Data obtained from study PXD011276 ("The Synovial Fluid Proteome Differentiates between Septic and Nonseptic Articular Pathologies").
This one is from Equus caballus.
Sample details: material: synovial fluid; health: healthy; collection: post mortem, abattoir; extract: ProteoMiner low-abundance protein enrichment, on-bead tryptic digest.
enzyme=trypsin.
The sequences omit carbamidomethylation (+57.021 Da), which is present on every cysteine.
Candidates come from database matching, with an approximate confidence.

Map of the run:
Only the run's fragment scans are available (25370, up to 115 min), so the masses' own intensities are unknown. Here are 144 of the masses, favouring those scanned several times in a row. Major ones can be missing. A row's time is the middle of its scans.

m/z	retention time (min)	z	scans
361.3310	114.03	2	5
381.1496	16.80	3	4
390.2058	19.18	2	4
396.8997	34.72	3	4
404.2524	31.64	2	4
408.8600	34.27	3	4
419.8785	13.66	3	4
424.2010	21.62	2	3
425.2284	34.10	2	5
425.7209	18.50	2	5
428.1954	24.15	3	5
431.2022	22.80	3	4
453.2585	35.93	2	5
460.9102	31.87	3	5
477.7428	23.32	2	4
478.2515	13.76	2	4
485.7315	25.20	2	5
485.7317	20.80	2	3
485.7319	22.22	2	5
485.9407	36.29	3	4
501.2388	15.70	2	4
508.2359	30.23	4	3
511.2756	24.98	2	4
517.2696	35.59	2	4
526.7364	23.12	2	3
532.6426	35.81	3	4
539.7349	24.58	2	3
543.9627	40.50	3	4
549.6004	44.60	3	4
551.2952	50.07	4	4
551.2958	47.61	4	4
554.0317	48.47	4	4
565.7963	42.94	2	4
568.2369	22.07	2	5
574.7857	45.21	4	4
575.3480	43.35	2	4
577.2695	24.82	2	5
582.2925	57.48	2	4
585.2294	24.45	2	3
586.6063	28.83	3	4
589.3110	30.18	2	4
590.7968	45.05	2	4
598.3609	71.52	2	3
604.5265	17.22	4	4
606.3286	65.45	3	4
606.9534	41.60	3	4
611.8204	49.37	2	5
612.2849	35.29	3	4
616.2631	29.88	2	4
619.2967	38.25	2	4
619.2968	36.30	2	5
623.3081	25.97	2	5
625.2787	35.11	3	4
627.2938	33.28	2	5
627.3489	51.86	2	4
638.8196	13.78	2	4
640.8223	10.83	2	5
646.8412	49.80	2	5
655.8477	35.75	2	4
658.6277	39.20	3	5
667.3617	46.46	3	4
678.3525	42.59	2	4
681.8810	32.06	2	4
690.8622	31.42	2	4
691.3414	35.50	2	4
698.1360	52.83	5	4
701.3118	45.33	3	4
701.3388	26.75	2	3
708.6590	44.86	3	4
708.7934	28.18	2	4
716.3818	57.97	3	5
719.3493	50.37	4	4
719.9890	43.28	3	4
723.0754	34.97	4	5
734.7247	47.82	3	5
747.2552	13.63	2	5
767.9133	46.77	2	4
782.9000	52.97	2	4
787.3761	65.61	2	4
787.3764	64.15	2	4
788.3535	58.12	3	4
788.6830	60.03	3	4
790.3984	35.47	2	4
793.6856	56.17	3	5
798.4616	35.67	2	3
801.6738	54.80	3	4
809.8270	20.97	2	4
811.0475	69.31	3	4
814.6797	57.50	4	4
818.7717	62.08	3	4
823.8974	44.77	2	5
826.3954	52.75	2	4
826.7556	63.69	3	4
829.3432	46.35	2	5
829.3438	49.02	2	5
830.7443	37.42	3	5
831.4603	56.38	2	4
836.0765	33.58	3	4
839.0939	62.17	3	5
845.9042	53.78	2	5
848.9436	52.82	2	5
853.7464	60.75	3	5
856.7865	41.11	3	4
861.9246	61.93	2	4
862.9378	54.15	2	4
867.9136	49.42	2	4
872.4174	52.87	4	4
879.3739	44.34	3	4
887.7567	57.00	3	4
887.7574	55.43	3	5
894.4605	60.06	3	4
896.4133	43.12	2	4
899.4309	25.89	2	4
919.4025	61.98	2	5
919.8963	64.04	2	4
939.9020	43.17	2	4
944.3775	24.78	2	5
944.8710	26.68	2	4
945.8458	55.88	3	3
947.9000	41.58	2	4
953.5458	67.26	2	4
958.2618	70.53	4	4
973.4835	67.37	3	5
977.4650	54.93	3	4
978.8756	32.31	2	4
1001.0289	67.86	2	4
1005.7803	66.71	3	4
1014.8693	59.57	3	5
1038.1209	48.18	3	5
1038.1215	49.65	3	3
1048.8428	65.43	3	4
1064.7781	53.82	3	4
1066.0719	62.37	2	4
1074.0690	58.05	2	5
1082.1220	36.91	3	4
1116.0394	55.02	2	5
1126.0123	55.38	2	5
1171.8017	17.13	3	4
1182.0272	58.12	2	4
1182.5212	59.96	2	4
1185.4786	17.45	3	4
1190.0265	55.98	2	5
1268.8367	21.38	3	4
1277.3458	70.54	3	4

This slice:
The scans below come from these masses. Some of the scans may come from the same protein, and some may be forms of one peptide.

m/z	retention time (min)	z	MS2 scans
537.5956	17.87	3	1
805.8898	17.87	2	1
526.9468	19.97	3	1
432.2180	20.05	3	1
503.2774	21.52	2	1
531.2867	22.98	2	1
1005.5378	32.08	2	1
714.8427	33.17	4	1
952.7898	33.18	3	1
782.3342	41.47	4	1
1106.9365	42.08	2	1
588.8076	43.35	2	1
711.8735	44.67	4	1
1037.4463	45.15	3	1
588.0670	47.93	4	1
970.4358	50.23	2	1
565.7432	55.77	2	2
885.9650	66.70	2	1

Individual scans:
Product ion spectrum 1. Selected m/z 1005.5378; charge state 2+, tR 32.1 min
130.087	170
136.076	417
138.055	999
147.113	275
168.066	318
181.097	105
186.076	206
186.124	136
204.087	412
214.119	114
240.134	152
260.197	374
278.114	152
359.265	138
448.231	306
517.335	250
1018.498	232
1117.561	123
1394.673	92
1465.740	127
Explained peaks:
| m/z | ion |
|---|---|
| 147.11 | y1 |
| 260.20 | y2 |
| 359.27 | y3 |
| 517.34 | y5 |
| 448.23 | b3 |
| 1018.50 | b8 |
| 1117.56 | b9 |
| 1394.67 | b11 |
| 130.09 | y1-NH3 |
| 186.12 | internal NV-CO |
| 214.12 | internal NV |
| 278.11 | internal YN |
| 136.08 | imm Y |
Leading candidate: YQRPTKEDVYNVGTVLK [0.99]
From: Complement component 4 binding protein alpha (C4BPA, A0A3Q2HVB6)

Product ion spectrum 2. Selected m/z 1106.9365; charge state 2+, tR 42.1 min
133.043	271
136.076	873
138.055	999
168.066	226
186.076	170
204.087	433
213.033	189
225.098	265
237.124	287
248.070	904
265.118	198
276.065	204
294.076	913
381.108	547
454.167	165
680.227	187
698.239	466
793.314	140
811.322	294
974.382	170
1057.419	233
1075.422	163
Explained peaks:
| m/z | ion |
|---|---|
| 294.08 | y2 |
| 381.11 | y3 |
| 225.10 | b2 |
| 454.17 | b5 |
| 698.24 | b7 |
| 811.32 | b8 |
| 974.38 | b9 |
| 276.07 | y2-H2O |
| 680.23 | b7-H2O |
| 793.31 | b8-H2O |
| 1057.42 | b10-H2O |
| 237.12 | internal YT-CO |
| 248.07 | internal SC |
| 265.12 | internal YT |
| 133.04 | imm C(cam) |
| 136.08 | imm Y |
Leading candidate: HSGGDEDIYTYGSSVTYSCD [0.90]
From: Complement component 4 binding protein alpha (C4BPA, A0A3Q2HVB6)

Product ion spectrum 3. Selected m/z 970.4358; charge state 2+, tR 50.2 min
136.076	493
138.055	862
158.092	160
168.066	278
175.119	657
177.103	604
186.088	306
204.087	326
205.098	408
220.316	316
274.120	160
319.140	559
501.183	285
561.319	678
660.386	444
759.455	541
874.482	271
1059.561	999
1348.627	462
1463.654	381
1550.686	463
Explained peaks:
| m/z | ion |
|---|---|
| 175.12 | y1 |
| 561.32 | y4 |
| 660.39 | y5 |
| 759.46 | y6 |
| 874.48 | y7 |
| 1059.56 | y9 |
| 1348.63 | y11 |
| 1463.65 | y12 |
| 1550.69 | y13 |
| 205.10 | b2 |
| 319.14 | b3 |
| 158.09 | y1-NH3 |
| 177.10 | a2 |
| 186.09 | internal NA |
| 274.12 | internal CL |
Leading candidate: GFNASDCEGQDVVCLLR [0.99]
From: Hexokinase-3 (HK3, F6Z3G9)

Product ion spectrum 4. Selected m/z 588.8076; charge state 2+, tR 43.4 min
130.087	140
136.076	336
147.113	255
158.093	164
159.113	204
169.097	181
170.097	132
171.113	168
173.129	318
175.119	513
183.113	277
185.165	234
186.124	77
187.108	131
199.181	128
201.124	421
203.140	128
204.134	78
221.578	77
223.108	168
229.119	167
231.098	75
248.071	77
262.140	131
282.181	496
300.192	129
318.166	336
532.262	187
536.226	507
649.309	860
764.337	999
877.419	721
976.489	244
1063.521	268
Explained peaks:
| m/z | ion |
|---|---|
| 175.12 | y1 |
| 536.23 | y4 |
| 649.31 | y5 |
| 764.34 | y6 |
| 877.42 | y7 |
| 976.49 | y8 |
| 1063.52 | y9 |
| 532.26 | y9++ |
| 201.12 | b2 |
| 300.19 | b3 |
| 158.09 | y1-NH3 |
| 183.11 | b2-H2O |
| 282.18 | b3-H2O |
| 173.13 | a2 |
| 159.11 | internal SV-CO |
| 169.10 | internal SV-H2O |
| 187.11 | internal SV |
| 229.12 | internal LD |
| 248.07 | internal SC |
Leading candidate: LSVLDLSCNR [0.99]
From: Monocyte differentiation antigen CD14 (CD14, Q9TTT3)

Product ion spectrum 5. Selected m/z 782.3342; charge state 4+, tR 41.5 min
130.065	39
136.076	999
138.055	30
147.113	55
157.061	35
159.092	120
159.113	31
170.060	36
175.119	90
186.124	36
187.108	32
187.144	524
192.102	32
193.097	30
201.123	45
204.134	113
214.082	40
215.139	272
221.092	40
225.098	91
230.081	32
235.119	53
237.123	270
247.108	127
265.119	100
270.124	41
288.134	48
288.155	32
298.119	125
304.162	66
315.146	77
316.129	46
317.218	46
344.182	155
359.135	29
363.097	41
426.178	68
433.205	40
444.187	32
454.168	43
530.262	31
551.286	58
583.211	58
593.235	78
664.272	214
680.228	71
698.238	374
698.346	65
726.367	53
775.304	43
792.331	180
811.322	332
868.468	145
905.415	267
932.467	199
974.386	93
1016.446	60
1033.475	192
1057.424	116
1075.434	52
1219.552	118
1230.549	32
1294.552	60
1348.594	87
Relative to scan 2, this peptide measures about 913.45 Da heavier. Recurring here: scan 2's b2, b5, b7, b8 and b9. Moved by the same mass: that scan's y3 to 1294.55 (y11 here).
Explained peaks:
| m/z | ion |
|---|---|
| 147.11 | y1 |
| 204.13 | y2 |
| 317.22 | y3 |
| 159.11 | y3++ |
| 551.29 | y5 |
| 932.47 | y8 |
| 1294.55 | y11 |
| 225.10 | b2 |
| 454.17 | b5 |
| 583.21 | b6 |
| 698.24 | b7 |
| 811.32 | b8 |
| 974.39 | b9 |
| 1075.43 | b10 |
| 186.12 | y2-H2O |
| 187.11 | y2-NH3 |
| 868.47 | y8-CH4SO |
| 680.23 | b7-H2O |
| 1057.42 | b10-H2O |
| 193.10 | internal YG-CO |
| 201.12 | internal VT |
| 221.09 | internal YG |
| 235.12 | internal PH |
| 237.12 | internal YT-CO |
| 247.11 | internal YT-H2O |
| 265.12 | internal YT |
| 288.16 | internal SVT |
| 363.10 | internal SCD |
| 136.08 | imm Y |
Leading candidate: HSGGDEDIYTYGSSVTYSCDPHFSM(+15.99)IGK [0.99]
From: Complement component 4 binding protein alpha (C4BPA, A0A3Q2HVB6)
Probable co-eluting peptide: TLEWQLQACEER [z=2] - y1 175.12, b2 215.14, y2 304.16, b3 344.18, y3 433.21, b4 530.26, y4 593.24, y5 664.27, y6 792.33, y7 905.42, y8 1033.48, y9 1219.55, y10 1348.59

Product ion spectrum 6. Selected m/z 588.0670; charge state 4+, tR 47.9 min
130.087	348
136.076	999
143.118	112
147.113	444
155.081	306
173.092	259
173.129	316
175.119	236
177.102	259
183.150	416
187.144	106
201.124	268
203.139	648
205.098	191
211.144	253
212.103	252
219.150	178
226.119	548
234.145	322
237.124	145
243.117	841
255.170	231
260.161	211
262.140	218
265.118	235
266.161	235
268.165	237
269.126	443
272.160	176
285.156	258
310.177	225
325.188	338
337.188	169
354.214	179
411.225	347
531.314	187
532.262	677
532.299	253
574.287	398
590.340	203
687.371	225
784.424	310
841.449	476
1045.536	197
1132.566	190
Explained peaks:
| m/z | ion |
|---|---|
| 147.11 | y1 |
| 310.18 | y2 |
| 411.23 | y3 |
| 574.29 | y4 |
| 687.37 | y5 |
| 784.42 | y6 |
| 841.45 | y7 |
| 1045.54 | y9 |
| 1132.57 | y10 |
| 266.16 | b2 |
| 590.34 | b5 |
| 130.09 | y1-NH3 |
| 268.17 | internal GPL |
| 269.13 | internal PNG |
| 285.16 | internal NGI |
| 325.19 | internal PQV |
| 354.21 | internal KPQ |
| 136.08 | imm Y |
Leading candidate: HKPQVPNGIFVSGFGPLYTYK [0.99]
From: Complement component 4 binding protein alpha (C4BPA, A0A3Q2HVB6)

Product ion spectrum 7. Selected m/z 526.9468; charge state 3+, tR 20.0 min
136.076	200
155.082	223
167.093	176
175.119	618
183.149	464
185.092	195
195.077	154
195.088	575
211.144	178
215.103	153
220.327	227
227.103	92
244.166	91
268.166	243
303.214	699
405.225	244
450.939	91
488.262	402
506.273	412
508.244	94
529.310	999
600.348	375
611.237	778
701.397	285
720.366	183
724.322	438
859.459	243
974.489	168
Explained peaks:
| m/z | ion |
|---|---|
| 175.12 | y1 |
| 303.21 | y2 |
| 529.31 | y4 |
| 600.35 | y5 |
| 701.40 | y6 |
| 859.46 | y8 |
| 974.49 | y9 |
| 195.09 | b2 |
| 405.23 | b4 |
| 506.27 | b5 |
| 720.37 | b7 |
| 488.26 | b5-H2O |
| 167.09 | a2 |
| 155.08 | internal GP |
| 183.15 | internal PL-CO |
| 211.14 | internal PL |
| 215.10 | internal VD |
| 227.10 | internal PE |
| 268.17 | internal GPL |
Leading candidate: HGPLTVDGTTAPEKR [0.99]
From: Tenascin XB (TNXB, A0A9L0RCA7)

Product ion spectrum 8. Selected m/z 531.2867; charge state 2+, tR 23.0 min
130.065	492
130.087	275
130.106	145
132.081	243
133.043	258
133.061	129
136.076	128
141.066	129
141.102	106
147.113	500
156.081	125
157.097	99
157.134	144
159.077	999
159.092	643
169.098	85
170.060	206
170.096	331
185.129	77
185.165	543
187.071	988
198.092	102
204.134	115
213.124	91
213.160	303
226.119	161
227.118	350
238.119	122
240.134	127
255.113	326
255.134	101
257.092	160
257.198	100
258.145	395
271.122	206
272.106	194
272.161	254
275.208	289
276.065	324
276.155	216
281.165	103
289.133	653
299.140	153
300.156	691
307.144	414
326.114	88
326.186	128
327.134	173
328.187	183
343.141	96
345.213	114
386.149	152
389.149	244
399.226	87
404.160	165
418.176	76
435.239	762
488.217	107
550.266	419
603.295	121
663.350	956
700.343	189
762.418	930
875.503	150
Explained peaks:
| m/z | ion |
|---|---|
| 147.11 | y1 |
| 275.21 | y2 |
| 435.24 | y3 |
| 550.27 | y4 |
| 663.35 | y5 |
| 762.42 | y6 |
| 875.50 | y7 |
| 187.07 | b2 |
| 300.16 | b3 |
| 399.23 | b4 |
| 130.09 | y1-NH3 |
| 257.20 | y2-H2O |
| 159.08 | a2 |
| 272.16 | a3 |
| 157.13 | internal AI-CO |
| 185.13 | internal AI |
| 185.17 | internal IV-CO |
| 213.16 | internal IV |
| 276.07 | internal DC |
| 289.13 | internal CK |
| 328.19 | internal VLD |
| 389.15 | internal LDC |
| 404.16 | internal DCK |
| 488.22 | internal VLDC |
| 133.04 | imm C(cam) |
Leading candidate: DAIVLDCKK [0.99]
From: Complement component 4 binding protein alpha (C4BPA, A0A3Q2HVB6)

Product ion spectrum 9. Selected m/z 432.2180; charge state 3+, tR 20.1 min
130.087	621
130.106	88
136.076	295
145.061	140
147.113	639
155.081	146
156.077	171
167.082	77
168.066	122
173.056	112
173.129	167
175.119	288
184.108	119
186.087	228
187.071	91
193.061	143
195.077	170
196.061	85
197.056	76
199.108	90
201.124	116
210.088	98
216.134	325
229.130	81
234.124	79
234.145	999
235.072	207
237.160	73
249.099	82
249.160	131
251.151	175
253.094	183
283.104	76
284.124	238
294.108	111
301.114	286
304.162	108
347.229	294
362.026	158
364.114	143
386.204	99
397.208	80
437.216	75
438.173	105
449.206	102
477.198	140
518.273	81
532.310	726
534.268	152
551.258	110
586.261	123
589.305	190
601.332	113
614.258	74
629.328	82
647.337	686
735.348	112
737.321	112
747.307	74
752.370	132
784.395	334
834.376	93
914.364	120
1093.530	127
Explained peaks:
| m/z | ion |
|---|---|
| 147.11 | y1 |
| 234.15 | y2 |
| 347.23 | y3 |
| 532.31 | y5 |
| 647.34 | y6 |
| 784.40 | y7 |
| 130.09 | y1-NH3 |
| 216.13 | y2-H2O |
| 629.33 | y6-H2O |
| 195.08 | b2-NH3 |
| 184.11 | a2 |
| 145.06 | internal N(+0.98)G-CO |
| 155.08 | internal PG |
| 173.06 | internal N(+0.98)G |
| 173.13 | internal IS-CO |
| 186.09 | internal GQ |
| 187.07 | internal GE |
| 201.12 | internal IS |
| 251.15 | internal LH |
| 253.09 | internal HN(+0.98) |
| 284.12 | internal PGE |
| 301.11 | internal N(+0.98)GQ |
| 386.20 | internal GQIS |
| 397.21 | internal PGEL |
| 437.22 | internal GELH |
| 438.17 | internal HN(+0.98)GQ |
| 534.27 | internal PGELH |
Leading candidate: NPGELHN(+0.98)GQISK [0.99]
From: Complement component 4 binding protein alpha (C4BPA, A0A3Q2HVB6)

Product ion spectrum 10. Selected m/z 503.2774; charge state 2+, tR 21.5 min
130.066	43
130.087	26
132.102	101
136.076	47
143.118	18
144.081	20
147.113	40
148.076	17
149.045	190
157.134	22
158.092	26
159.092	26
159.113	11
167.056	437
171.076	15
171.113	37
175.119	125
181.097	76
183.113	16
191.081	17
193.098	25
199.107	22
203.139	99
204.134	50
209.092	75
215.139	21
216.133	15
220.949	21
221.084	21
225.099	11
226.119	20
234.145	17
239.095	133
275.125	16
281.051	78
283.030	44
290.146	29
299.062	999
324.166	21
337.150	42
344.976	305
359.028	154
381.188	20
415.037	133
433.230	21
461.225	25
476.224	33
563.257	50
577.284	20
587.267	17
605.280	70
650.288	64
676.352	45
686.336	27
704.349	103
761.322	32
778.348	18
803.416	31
Explained peaks:
| m/z | ion |
|---|---|
| 132.10 | y1 |
| 203.14 | y2 |
| 275.13 | b2 |
| 704.35 | b5 |
| 803.42 | b6 |
| 686.34 | b5-H2O |
| 676.35 | a5 |
Leading candidate: HHCIRVAL [0.25]
From: Growth factor receptor bound protein 10 (GRB10, F6XRD7), if the peptide is right

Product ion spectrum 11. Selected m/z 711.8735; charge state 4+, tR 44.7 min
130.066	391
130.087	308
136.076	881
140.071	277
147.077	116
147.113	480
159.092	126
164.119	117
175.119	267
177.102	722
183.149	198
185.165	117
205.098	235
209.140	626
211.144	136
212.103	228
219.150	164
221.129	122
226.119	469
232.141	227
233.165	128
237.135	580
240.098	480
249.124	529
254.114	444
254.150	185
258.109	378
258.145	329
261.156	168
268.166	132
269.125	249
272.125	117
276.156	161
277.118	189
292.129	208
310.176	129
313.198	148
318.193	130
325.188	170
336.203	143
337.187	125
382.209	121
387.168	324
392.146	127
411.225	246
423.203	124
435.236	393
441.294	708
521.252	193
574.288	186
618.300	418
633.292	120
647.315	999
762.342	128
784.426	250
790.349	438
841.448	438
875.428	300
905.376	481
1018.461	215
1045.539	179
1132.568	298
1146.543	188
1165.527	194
Relative to scan 6, this peptide measures about 495.23 Da heavier. Recurring here: scan 6's y1, y2, y3, y4, y6, y7, y9 and y10.
Explained peaks:
| m/z | ion |
|---|---|
| 147.11 | y1 |
| 310.18 | y2 |
| 411.23 | y3 |
| 574.29 | y4 |
| 784.43 | y6 |
| 841.45 | y7 |
| 1045.54 | y9 |
| 1132.57 | y10 |
| 237.14 | b2 |
| 336.20 | b3 |
| 633.29 | b5 |
| 130.09 | y1-NH3 |
| 147.08 | y2-NH3++ |
| 318.19 | b3-H2O |
| 209.14 | a2 |
| 268.17 | internal GPL |
| 269.13 | internal PNG |
| 292.13 | internal SGF |
| 325.19 | internal PQV |
| 382.21 | internal PNGI |
| 136.08 | imm Y |
Leading candidate: HVVCHKPQVPNGIFVSGFGPLYTYK [0.90]
From: Complement component 4 binding protein alpha (C4BPA, A0A3Q2HVB6)
Probable co-eluting peptide: FEDGVLDPDYPR [z=2] - y1 175.12, b2 277.12, b3 392.15, y3 435.24, y5 647.32, y6 762.34, y7 875.43, y10 1146.54

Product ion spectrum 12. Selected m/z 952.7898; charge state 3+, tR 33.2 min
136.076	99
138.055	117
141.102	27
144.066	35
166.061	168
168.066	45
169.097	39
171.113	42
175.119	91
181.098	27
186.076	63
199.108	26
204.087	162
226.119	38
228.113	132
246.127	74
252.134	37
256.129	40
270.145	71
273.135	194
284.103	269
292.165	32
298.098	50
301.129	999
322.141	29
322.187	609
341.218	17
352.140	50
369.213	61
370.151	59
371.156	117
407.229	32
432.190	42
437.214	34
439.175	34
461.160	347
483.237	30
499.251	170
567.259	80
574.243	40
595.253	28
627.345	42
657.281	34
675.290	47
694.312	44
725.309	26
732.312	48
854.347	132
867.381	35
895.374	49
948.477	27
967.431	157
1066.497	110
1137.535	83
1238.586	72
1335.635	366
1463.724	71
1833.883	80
Explained peaks:
| m/z | ion |
|---|---|
| 175.12 | y1 |
| 322.19 | y2 |
| 437.21 | y3 |
| 694.31 | y5 |
| 854.35 | y6 |
| 967.43 | y7 |
| 1066.50 | y8 |
| 1137.54 | y9 |
| 1238.59 | y10 |
| 1335.64 | y11 |
| 1463.72 | y12 |
| 1833.88 | y16 |
| 301.13 | b2 |
| 461.16 | b3 |
| 574.24 | b4 |
| 675.29 | b5 |
| 732.31 | b6 |
| 895.37 | b7 |
| 657.28 | b5-H2O |
| 273.14 | a2 |
| 867.38 | a7 |
| 141.10 | internal PA-CO |
| 169.10 | internal PA |
| 171.11 | internal AV |
| 181.10 | internal PT-H2O |
| 199.11 | internal PT |
| 252.13 | internal PTA-H2O |
| 256.13 | internal PAS |
| 270.15 | internal PTA |
| 292.17 | internal YK |
| 298.10 | internal HC |
| 322.14 | internal TGY |
| 369.21 | internal PTAV |
| 371.16 | internal PASD |
| 432.19 | internal CLTG |
| 499.25 | internal PASDK |
| 136.08 | imm Y |
Leading candidate: YHCLTGYKPASDKPTAVICQEDFR [0.99]
From: Complement component 4 binding protein alpha (C4BPA, A0A3Q2HVB6)

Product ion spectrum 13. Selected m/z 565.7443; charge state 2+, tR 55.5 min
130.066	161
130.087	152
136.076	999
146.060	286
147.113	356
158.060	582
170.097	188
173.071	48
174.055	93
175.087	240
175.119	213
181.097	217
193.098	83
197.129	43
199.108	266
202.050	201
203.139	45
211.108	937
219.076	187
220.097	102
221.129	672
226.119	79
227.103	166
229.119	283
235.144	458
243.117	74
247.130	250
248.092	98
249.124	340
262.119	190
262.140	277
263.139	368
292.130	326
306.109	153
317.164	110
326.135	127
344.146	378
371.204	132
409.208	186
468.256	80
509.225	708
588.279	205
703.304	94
Explained peaks: nothing assigned
Leading candidate: no confident match

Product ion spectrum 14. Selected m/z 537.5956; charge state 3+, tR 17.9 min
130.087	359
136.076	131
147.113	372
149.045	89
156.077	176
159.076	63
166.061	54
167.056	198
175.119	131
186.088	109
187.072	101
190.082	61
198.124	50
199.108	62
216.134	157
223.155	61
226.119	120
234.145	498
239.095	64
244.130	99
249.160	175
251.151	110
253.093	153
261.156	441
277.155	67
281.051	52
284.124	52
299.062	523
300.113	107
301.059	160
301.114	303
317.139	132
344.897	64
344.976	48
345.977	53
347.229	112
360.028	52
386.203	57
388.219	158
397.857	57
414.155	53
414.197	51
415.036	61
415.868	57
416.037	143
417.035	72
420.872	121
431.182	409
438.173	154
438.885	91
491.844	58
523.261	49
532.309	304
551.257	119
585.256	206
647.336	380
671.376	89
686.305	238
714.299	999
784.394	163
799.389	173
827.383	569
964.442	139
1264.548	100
Against scan 9, the neutral mass is about 316.13 Da heavier. Recurring here: that scan's y1, y2, y3, y5, y6 and y7.
Explained peaks:
| m/z | ion |
|---|---|
| 147.11 | y1 |
| 234.15 | y2 |
| 347.23 | y3 |
| 532.31 | y5 |
| 647.34 | y6 |
| 784.39 | y7 |
| 317.14 | b2 |
| 431.18 | b3 |
| 585.26 | b5 |
| 714.30 | b6 |
| 827.38 | b7 |
| 414.20 | b7++ |
| 964.44 | b8 |
| 1264.55 | b11 |
| 130.09 | y1-NH3 |
| 216.13 | y2-H2O |
| 300.11 | b2-NH3 |
| 414.16 | b3-NH3 |
| 284.12 | b5-H2O++ |
| 686.31 | a6 |
| 799.39 | a7 |
| 159.08 | internal GE-CO |
| 186.09 | internal GQ |
| 187.07 | internal GE |
| 223.16 | internal LH-CO |
| 251.15 | internal LH |
| 253.09 | internal HN(+0.98) |
| 301.11 | internal N(+0.98)GQ |
| 386.20 | internal GQIS |
| 438.17 | internal HN(+0.98)GQ |
Leading candidate: CRNPGELHN(+0.98)GQISK [0.98]
From: Complement component 4 binding protein alpha (C4BPA, A0A3Q2HVB6)

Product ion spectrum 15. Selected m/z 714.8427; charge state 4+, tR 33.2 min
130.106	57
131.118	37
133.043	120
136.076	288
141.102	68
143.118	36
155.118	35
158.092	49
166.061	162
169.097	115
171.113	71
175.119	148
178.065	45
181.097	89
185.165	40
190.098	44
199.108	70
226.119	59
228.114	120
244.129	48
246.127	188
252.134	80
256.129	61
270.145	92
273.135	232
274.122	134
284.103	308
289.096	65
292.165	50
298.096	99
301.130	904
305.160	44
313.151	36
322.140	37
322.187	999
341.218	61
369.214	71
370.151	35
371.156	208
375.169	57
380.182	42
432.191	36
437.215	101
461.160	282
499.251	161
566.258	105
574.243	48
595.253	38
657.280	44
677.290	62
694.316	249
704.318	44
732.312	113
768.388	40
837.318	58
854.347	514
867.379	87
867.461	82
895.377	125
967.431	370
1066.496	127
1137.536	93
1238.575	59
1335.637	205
The same neutral mass as scan 12, in a different charge state and at about the same time. Recurring here: scan 12's y3, y5, y6, y7, y8, y9, y10 and y11.
Explained peaks:
| m/z | ion |
|---|---|
| 175.12 | y1 |
| 322.19 | y2 |
| 437.22 | y3 |
| 566.26 | y4 |
| 694.32 | y5 |
| 854.35 | y6 |
| 967.43 | y7 |
| 1066.50 | y8 |
| 1137.54 | y9 |
| 1238.58 | y10 |
| 1335.64 | y11 |
| 301.13 | b2 |
| 461.16 | b3 |
| 574.24 | b4 |
| 732.31 | b6 |
| 895.38 | b7 |
| 158.09 | y1-NH3 |
| 305.16 | y2-NH3 |
| 677.29 | y5-NH3 |
| 837.32 | y6-NH3 |
| 657.28 | b5-H2O |
| 273.14 | a2 |
| 704.32 | a6 |
| 867.38 | a7 |
| 141.10 | internal PA-CO |
| 143.12 | internal AV-CO |
| 169.10 | internal PA |
| 171.11 | internal AV |
| 181.10 | internal PT-H2O |
| 199.11 | internal PT |
| 244.13 | internal DK |
| 246.13 | internal CL-CO |
| 252.13 | internal PTA-H2O |
| 256.13 | internal PAS |
| 270.15 | internal PTA |
| 274.12 | internal CL |
| 289.10 | internal CQ |
| 292.17 | internal YK |
| 298.10 | internal HC |
| 322.14 | internal TGY |
| 369.21 | internal PTAV |
| 371.16 | internal PASD |
| 375.17 | internal CLT |
| 432.19 | internal CLTG |
| 499.25 | internal PASDK |
| 133.04 | imm C(cam) |
| 136.08 | imm Y |
Leading candidate: YHCLTGYKPASDKPTAVICQEDFR [0.99]
From: Complement component 4 binding protein alpha (C4BPA, A0A3Q2HVB6)

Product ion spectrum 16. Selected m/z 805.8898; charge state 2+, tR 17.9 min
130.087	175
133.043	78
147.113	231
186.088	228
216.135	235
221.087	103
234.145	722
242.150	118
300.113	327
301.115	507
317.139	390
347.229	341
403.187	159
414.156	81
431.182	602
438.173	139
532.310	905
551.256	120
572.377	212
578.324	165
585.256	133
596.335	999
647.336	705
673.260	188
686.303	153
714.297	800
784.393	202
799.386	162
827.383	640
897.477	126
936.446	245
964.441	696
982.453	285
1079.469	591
Same neutral mass as scan 14, in a different charge state and at about the same time. Shared peaks include scan 14's b7, b8, y1, y2, y3, y5, y6 and y7.
Explained peaks:
| m/z | ion |
|---|---|
| 147.11 | y1 |
| 234.15 | y2 |
| 347.23 | y3 |
| 532.31 | y5 |
| 647.34 | y6 |
| 784.39 | y7 |
| 897.48 | y8 |
| 317.14 | b2 |
| 431.18 | b3 |
| 585.26 | b5 |
| 714.30 | b6 |
| 827.38 | b7 |
| 964.44 | b8 |
| 1079.47 | b9 |
| 130.09 | y1-NH3 |
| 216.14 | y2-H2O |
| 300.11 | b2-NH3 |
| 414.16 | b3-NH3 |
| 133.04 | a1 |
| 403.19 | a3 |
| 686.30 | a6 |
| 799.39 | a7 |
| 936.45 | a8 |
| 186.09 | internal GQ |
| 242.15 | internal QI |
| 301.12 | internal N(+0.98)GQ |
| 438.17 | internal HN(+0.98)GQ |
Leading candidate: CRNPGELHN(+0.98)GQISK [0.99]
From: Complement component 4 binding protein alpha (C4BPA, A0A3Q2HVB6)

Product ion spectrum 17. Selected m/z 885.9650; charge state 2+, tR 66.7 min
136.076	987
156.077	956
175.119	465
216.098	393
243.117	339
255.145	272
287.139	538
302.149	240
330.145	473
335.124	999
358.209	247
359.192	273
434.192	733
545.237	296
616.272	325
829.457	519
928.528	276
Explained peaks:
| m/z | ion |
|---|---|
| 829.46 | y7 |
| 928.53 | y8 |
| 358.21 | y3-H2O |
| 359.19 | y3-NH3 |
| 330.15 | b3-NH3 |
| 545.24 | b5-NH3 |
| 616.27 | b6-NH3 |
Leading candidate: QFASQAN(-17.03)IVGPWIQTK [0.25]; else Q(-17.03)FASQANIVGPWIQTK [0.05]
Same sequence; the site is what is uncertain.
From: F-actin cross-linking protein (ACTN4, A0A3Q2I5S8), if the peptide is right

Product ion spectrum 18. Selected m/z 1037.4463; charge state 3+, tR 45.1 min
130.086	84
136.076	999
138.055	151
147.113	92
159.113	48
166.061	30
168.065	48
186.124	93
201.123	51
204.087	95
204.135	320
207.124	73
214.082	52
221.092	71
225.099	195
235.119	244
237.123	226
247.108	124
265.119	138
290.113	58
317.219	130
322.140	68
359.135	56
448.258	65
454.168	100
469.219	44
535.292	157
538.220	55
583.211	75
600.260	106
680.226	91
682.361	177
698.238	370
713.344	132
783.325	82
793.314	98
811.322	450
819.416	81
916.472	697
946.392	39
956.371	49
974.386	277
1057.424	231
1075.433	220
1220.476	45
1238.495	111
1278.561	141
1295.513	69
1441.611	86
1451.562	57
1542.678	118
Compared with scan 5, this peptide measures about 15.99 Da lighter. Recurring here: scan 5's b7, b8, b9, b10, y1, y2, y3 and y3++. Shifted by that mass: that scan's y5 to 535.29, y8 to 916.47, y11 to 1278.56.
Explained peaks:
| m/z | ion |
|---|---|
| 147.11 | y1 |
| 204.14 | y2 |
| 317.22 | y3 |
| 159.11 | y3++ |
| 448.26 | y4 |
| 535.29 | y5 |
| 682.36 | y6 |
| 819.42 | y7 |
| 916.47 | y8 |
| 1278.56 | y11 |
| 1542.68 | y13 |
| 225.10 | b2 |
| 454.17 | b5 |
| 583.21 | b6 |
| 698.24 | b7 |
| 811.32 | b8 |
| 974.39 | b9 |
| 1075.43 | b10 |
| 538.22 | b10++ |
| 1238.50 | b11 |
| 1295.51 | b12 |
| 130.09 | y1-NH3 |
| 186.12 | y2-H2O |
| 680.23 | b7-H2O |
| 793.31 | b8-H2O |
| 956.37 | b9-H2O |
| 1057.42 | b10-H2O |
| 1220.48 | b11-H2O |
| 1451.56 | b14-H2O |
| 783.33 | a8 |
| 946.39 | a9 |
| 201.12 | internal VT |
| 207.12 | internal PH-CO |
| 221.09 | internal YG |
| 235.12 | internal PH |
| 237.12 | internal YT-CO |
| 247.11 | internal YT-H2O |
| 265.12 | internal YT |
| 322.14 | internal TYG |
| 469.22 | internal PHFS |
| 600.26 | internal PHFSM |
| 713.34 | internal PHFSMI |
| 136.08 | imm Y |
Leading candidate: HSGGDEDIYTYGSSVTYSCDPHFSMIGK [0.99]
From: Complement component 4 binding protein alpha (C4BPA, A0A3Q2HVB6)

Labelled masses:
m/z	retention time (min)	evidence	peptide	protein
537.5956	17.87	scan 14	CRNPGELHN(+0.98)GQISK	C4BPA
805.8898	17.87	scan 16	CRNPGELHN(+0.98)GQISK	C4BPA
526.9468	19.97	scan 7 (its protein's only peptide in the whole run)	HGPLTVDGTTAPEKR	TNXB (rests on one peptide)
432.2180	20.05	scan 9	NPGELHN(+0.98)GQISK	C4BPA
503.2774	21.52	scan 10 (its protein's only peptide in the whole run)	HHCIRVAL (only a guess)	GRB10, if the peptide is right (rests on one peptide)
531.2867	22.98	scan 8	DAIVLDCKK	C4BPA
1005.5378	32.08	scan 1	YQRPTKEDVYNVGTVLK	C4BPA
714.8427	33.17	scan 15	YHCLTGYKPASDKPTAVICQEDFR	C4BPA
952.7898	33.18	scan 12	YHCLTGYKPASDKPTAVICQEDFR	C4BPA
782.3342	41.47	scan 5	HSGGDEDIYTYGSSVTYSCDPHFSM(+15.99)IGK	C4BPA
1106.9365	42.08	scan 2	HSGGDEDIYTYGSSVTYSCD	C4BPA
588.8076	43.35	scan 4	LSVLDLSCNR	CD14
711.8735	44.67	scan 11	HVVCHKPQVPNGIFVSGFGPLYTYK	C4BPA
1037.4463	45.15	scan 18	HSGGDEDIYTYGSSVTYSCDPHFSMIGK	C4BPA
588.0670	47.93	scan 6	HKPQVPNGIFVSGFGPLYTYK	C4BPA
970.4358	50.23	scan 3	GFNASDCEGQDVVCLLR	HK3
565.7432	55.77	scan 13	unknown	-
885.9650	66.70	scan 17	QFASQAN(-17.03)IVGPWIQTK (only a guess)	ACTN4, if the peptide is right

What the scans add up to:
- Scans 1, 2, 5, 6, 8, 9, 11, 12, 14, 15, 16 and 18: 9 peptides of Complement component 4 binding protein alpha (C4BPA, A0A3Q2HVB6). These scans cover residues 231-244, 303-330, 354-387 and 433-473 of its 714 residues.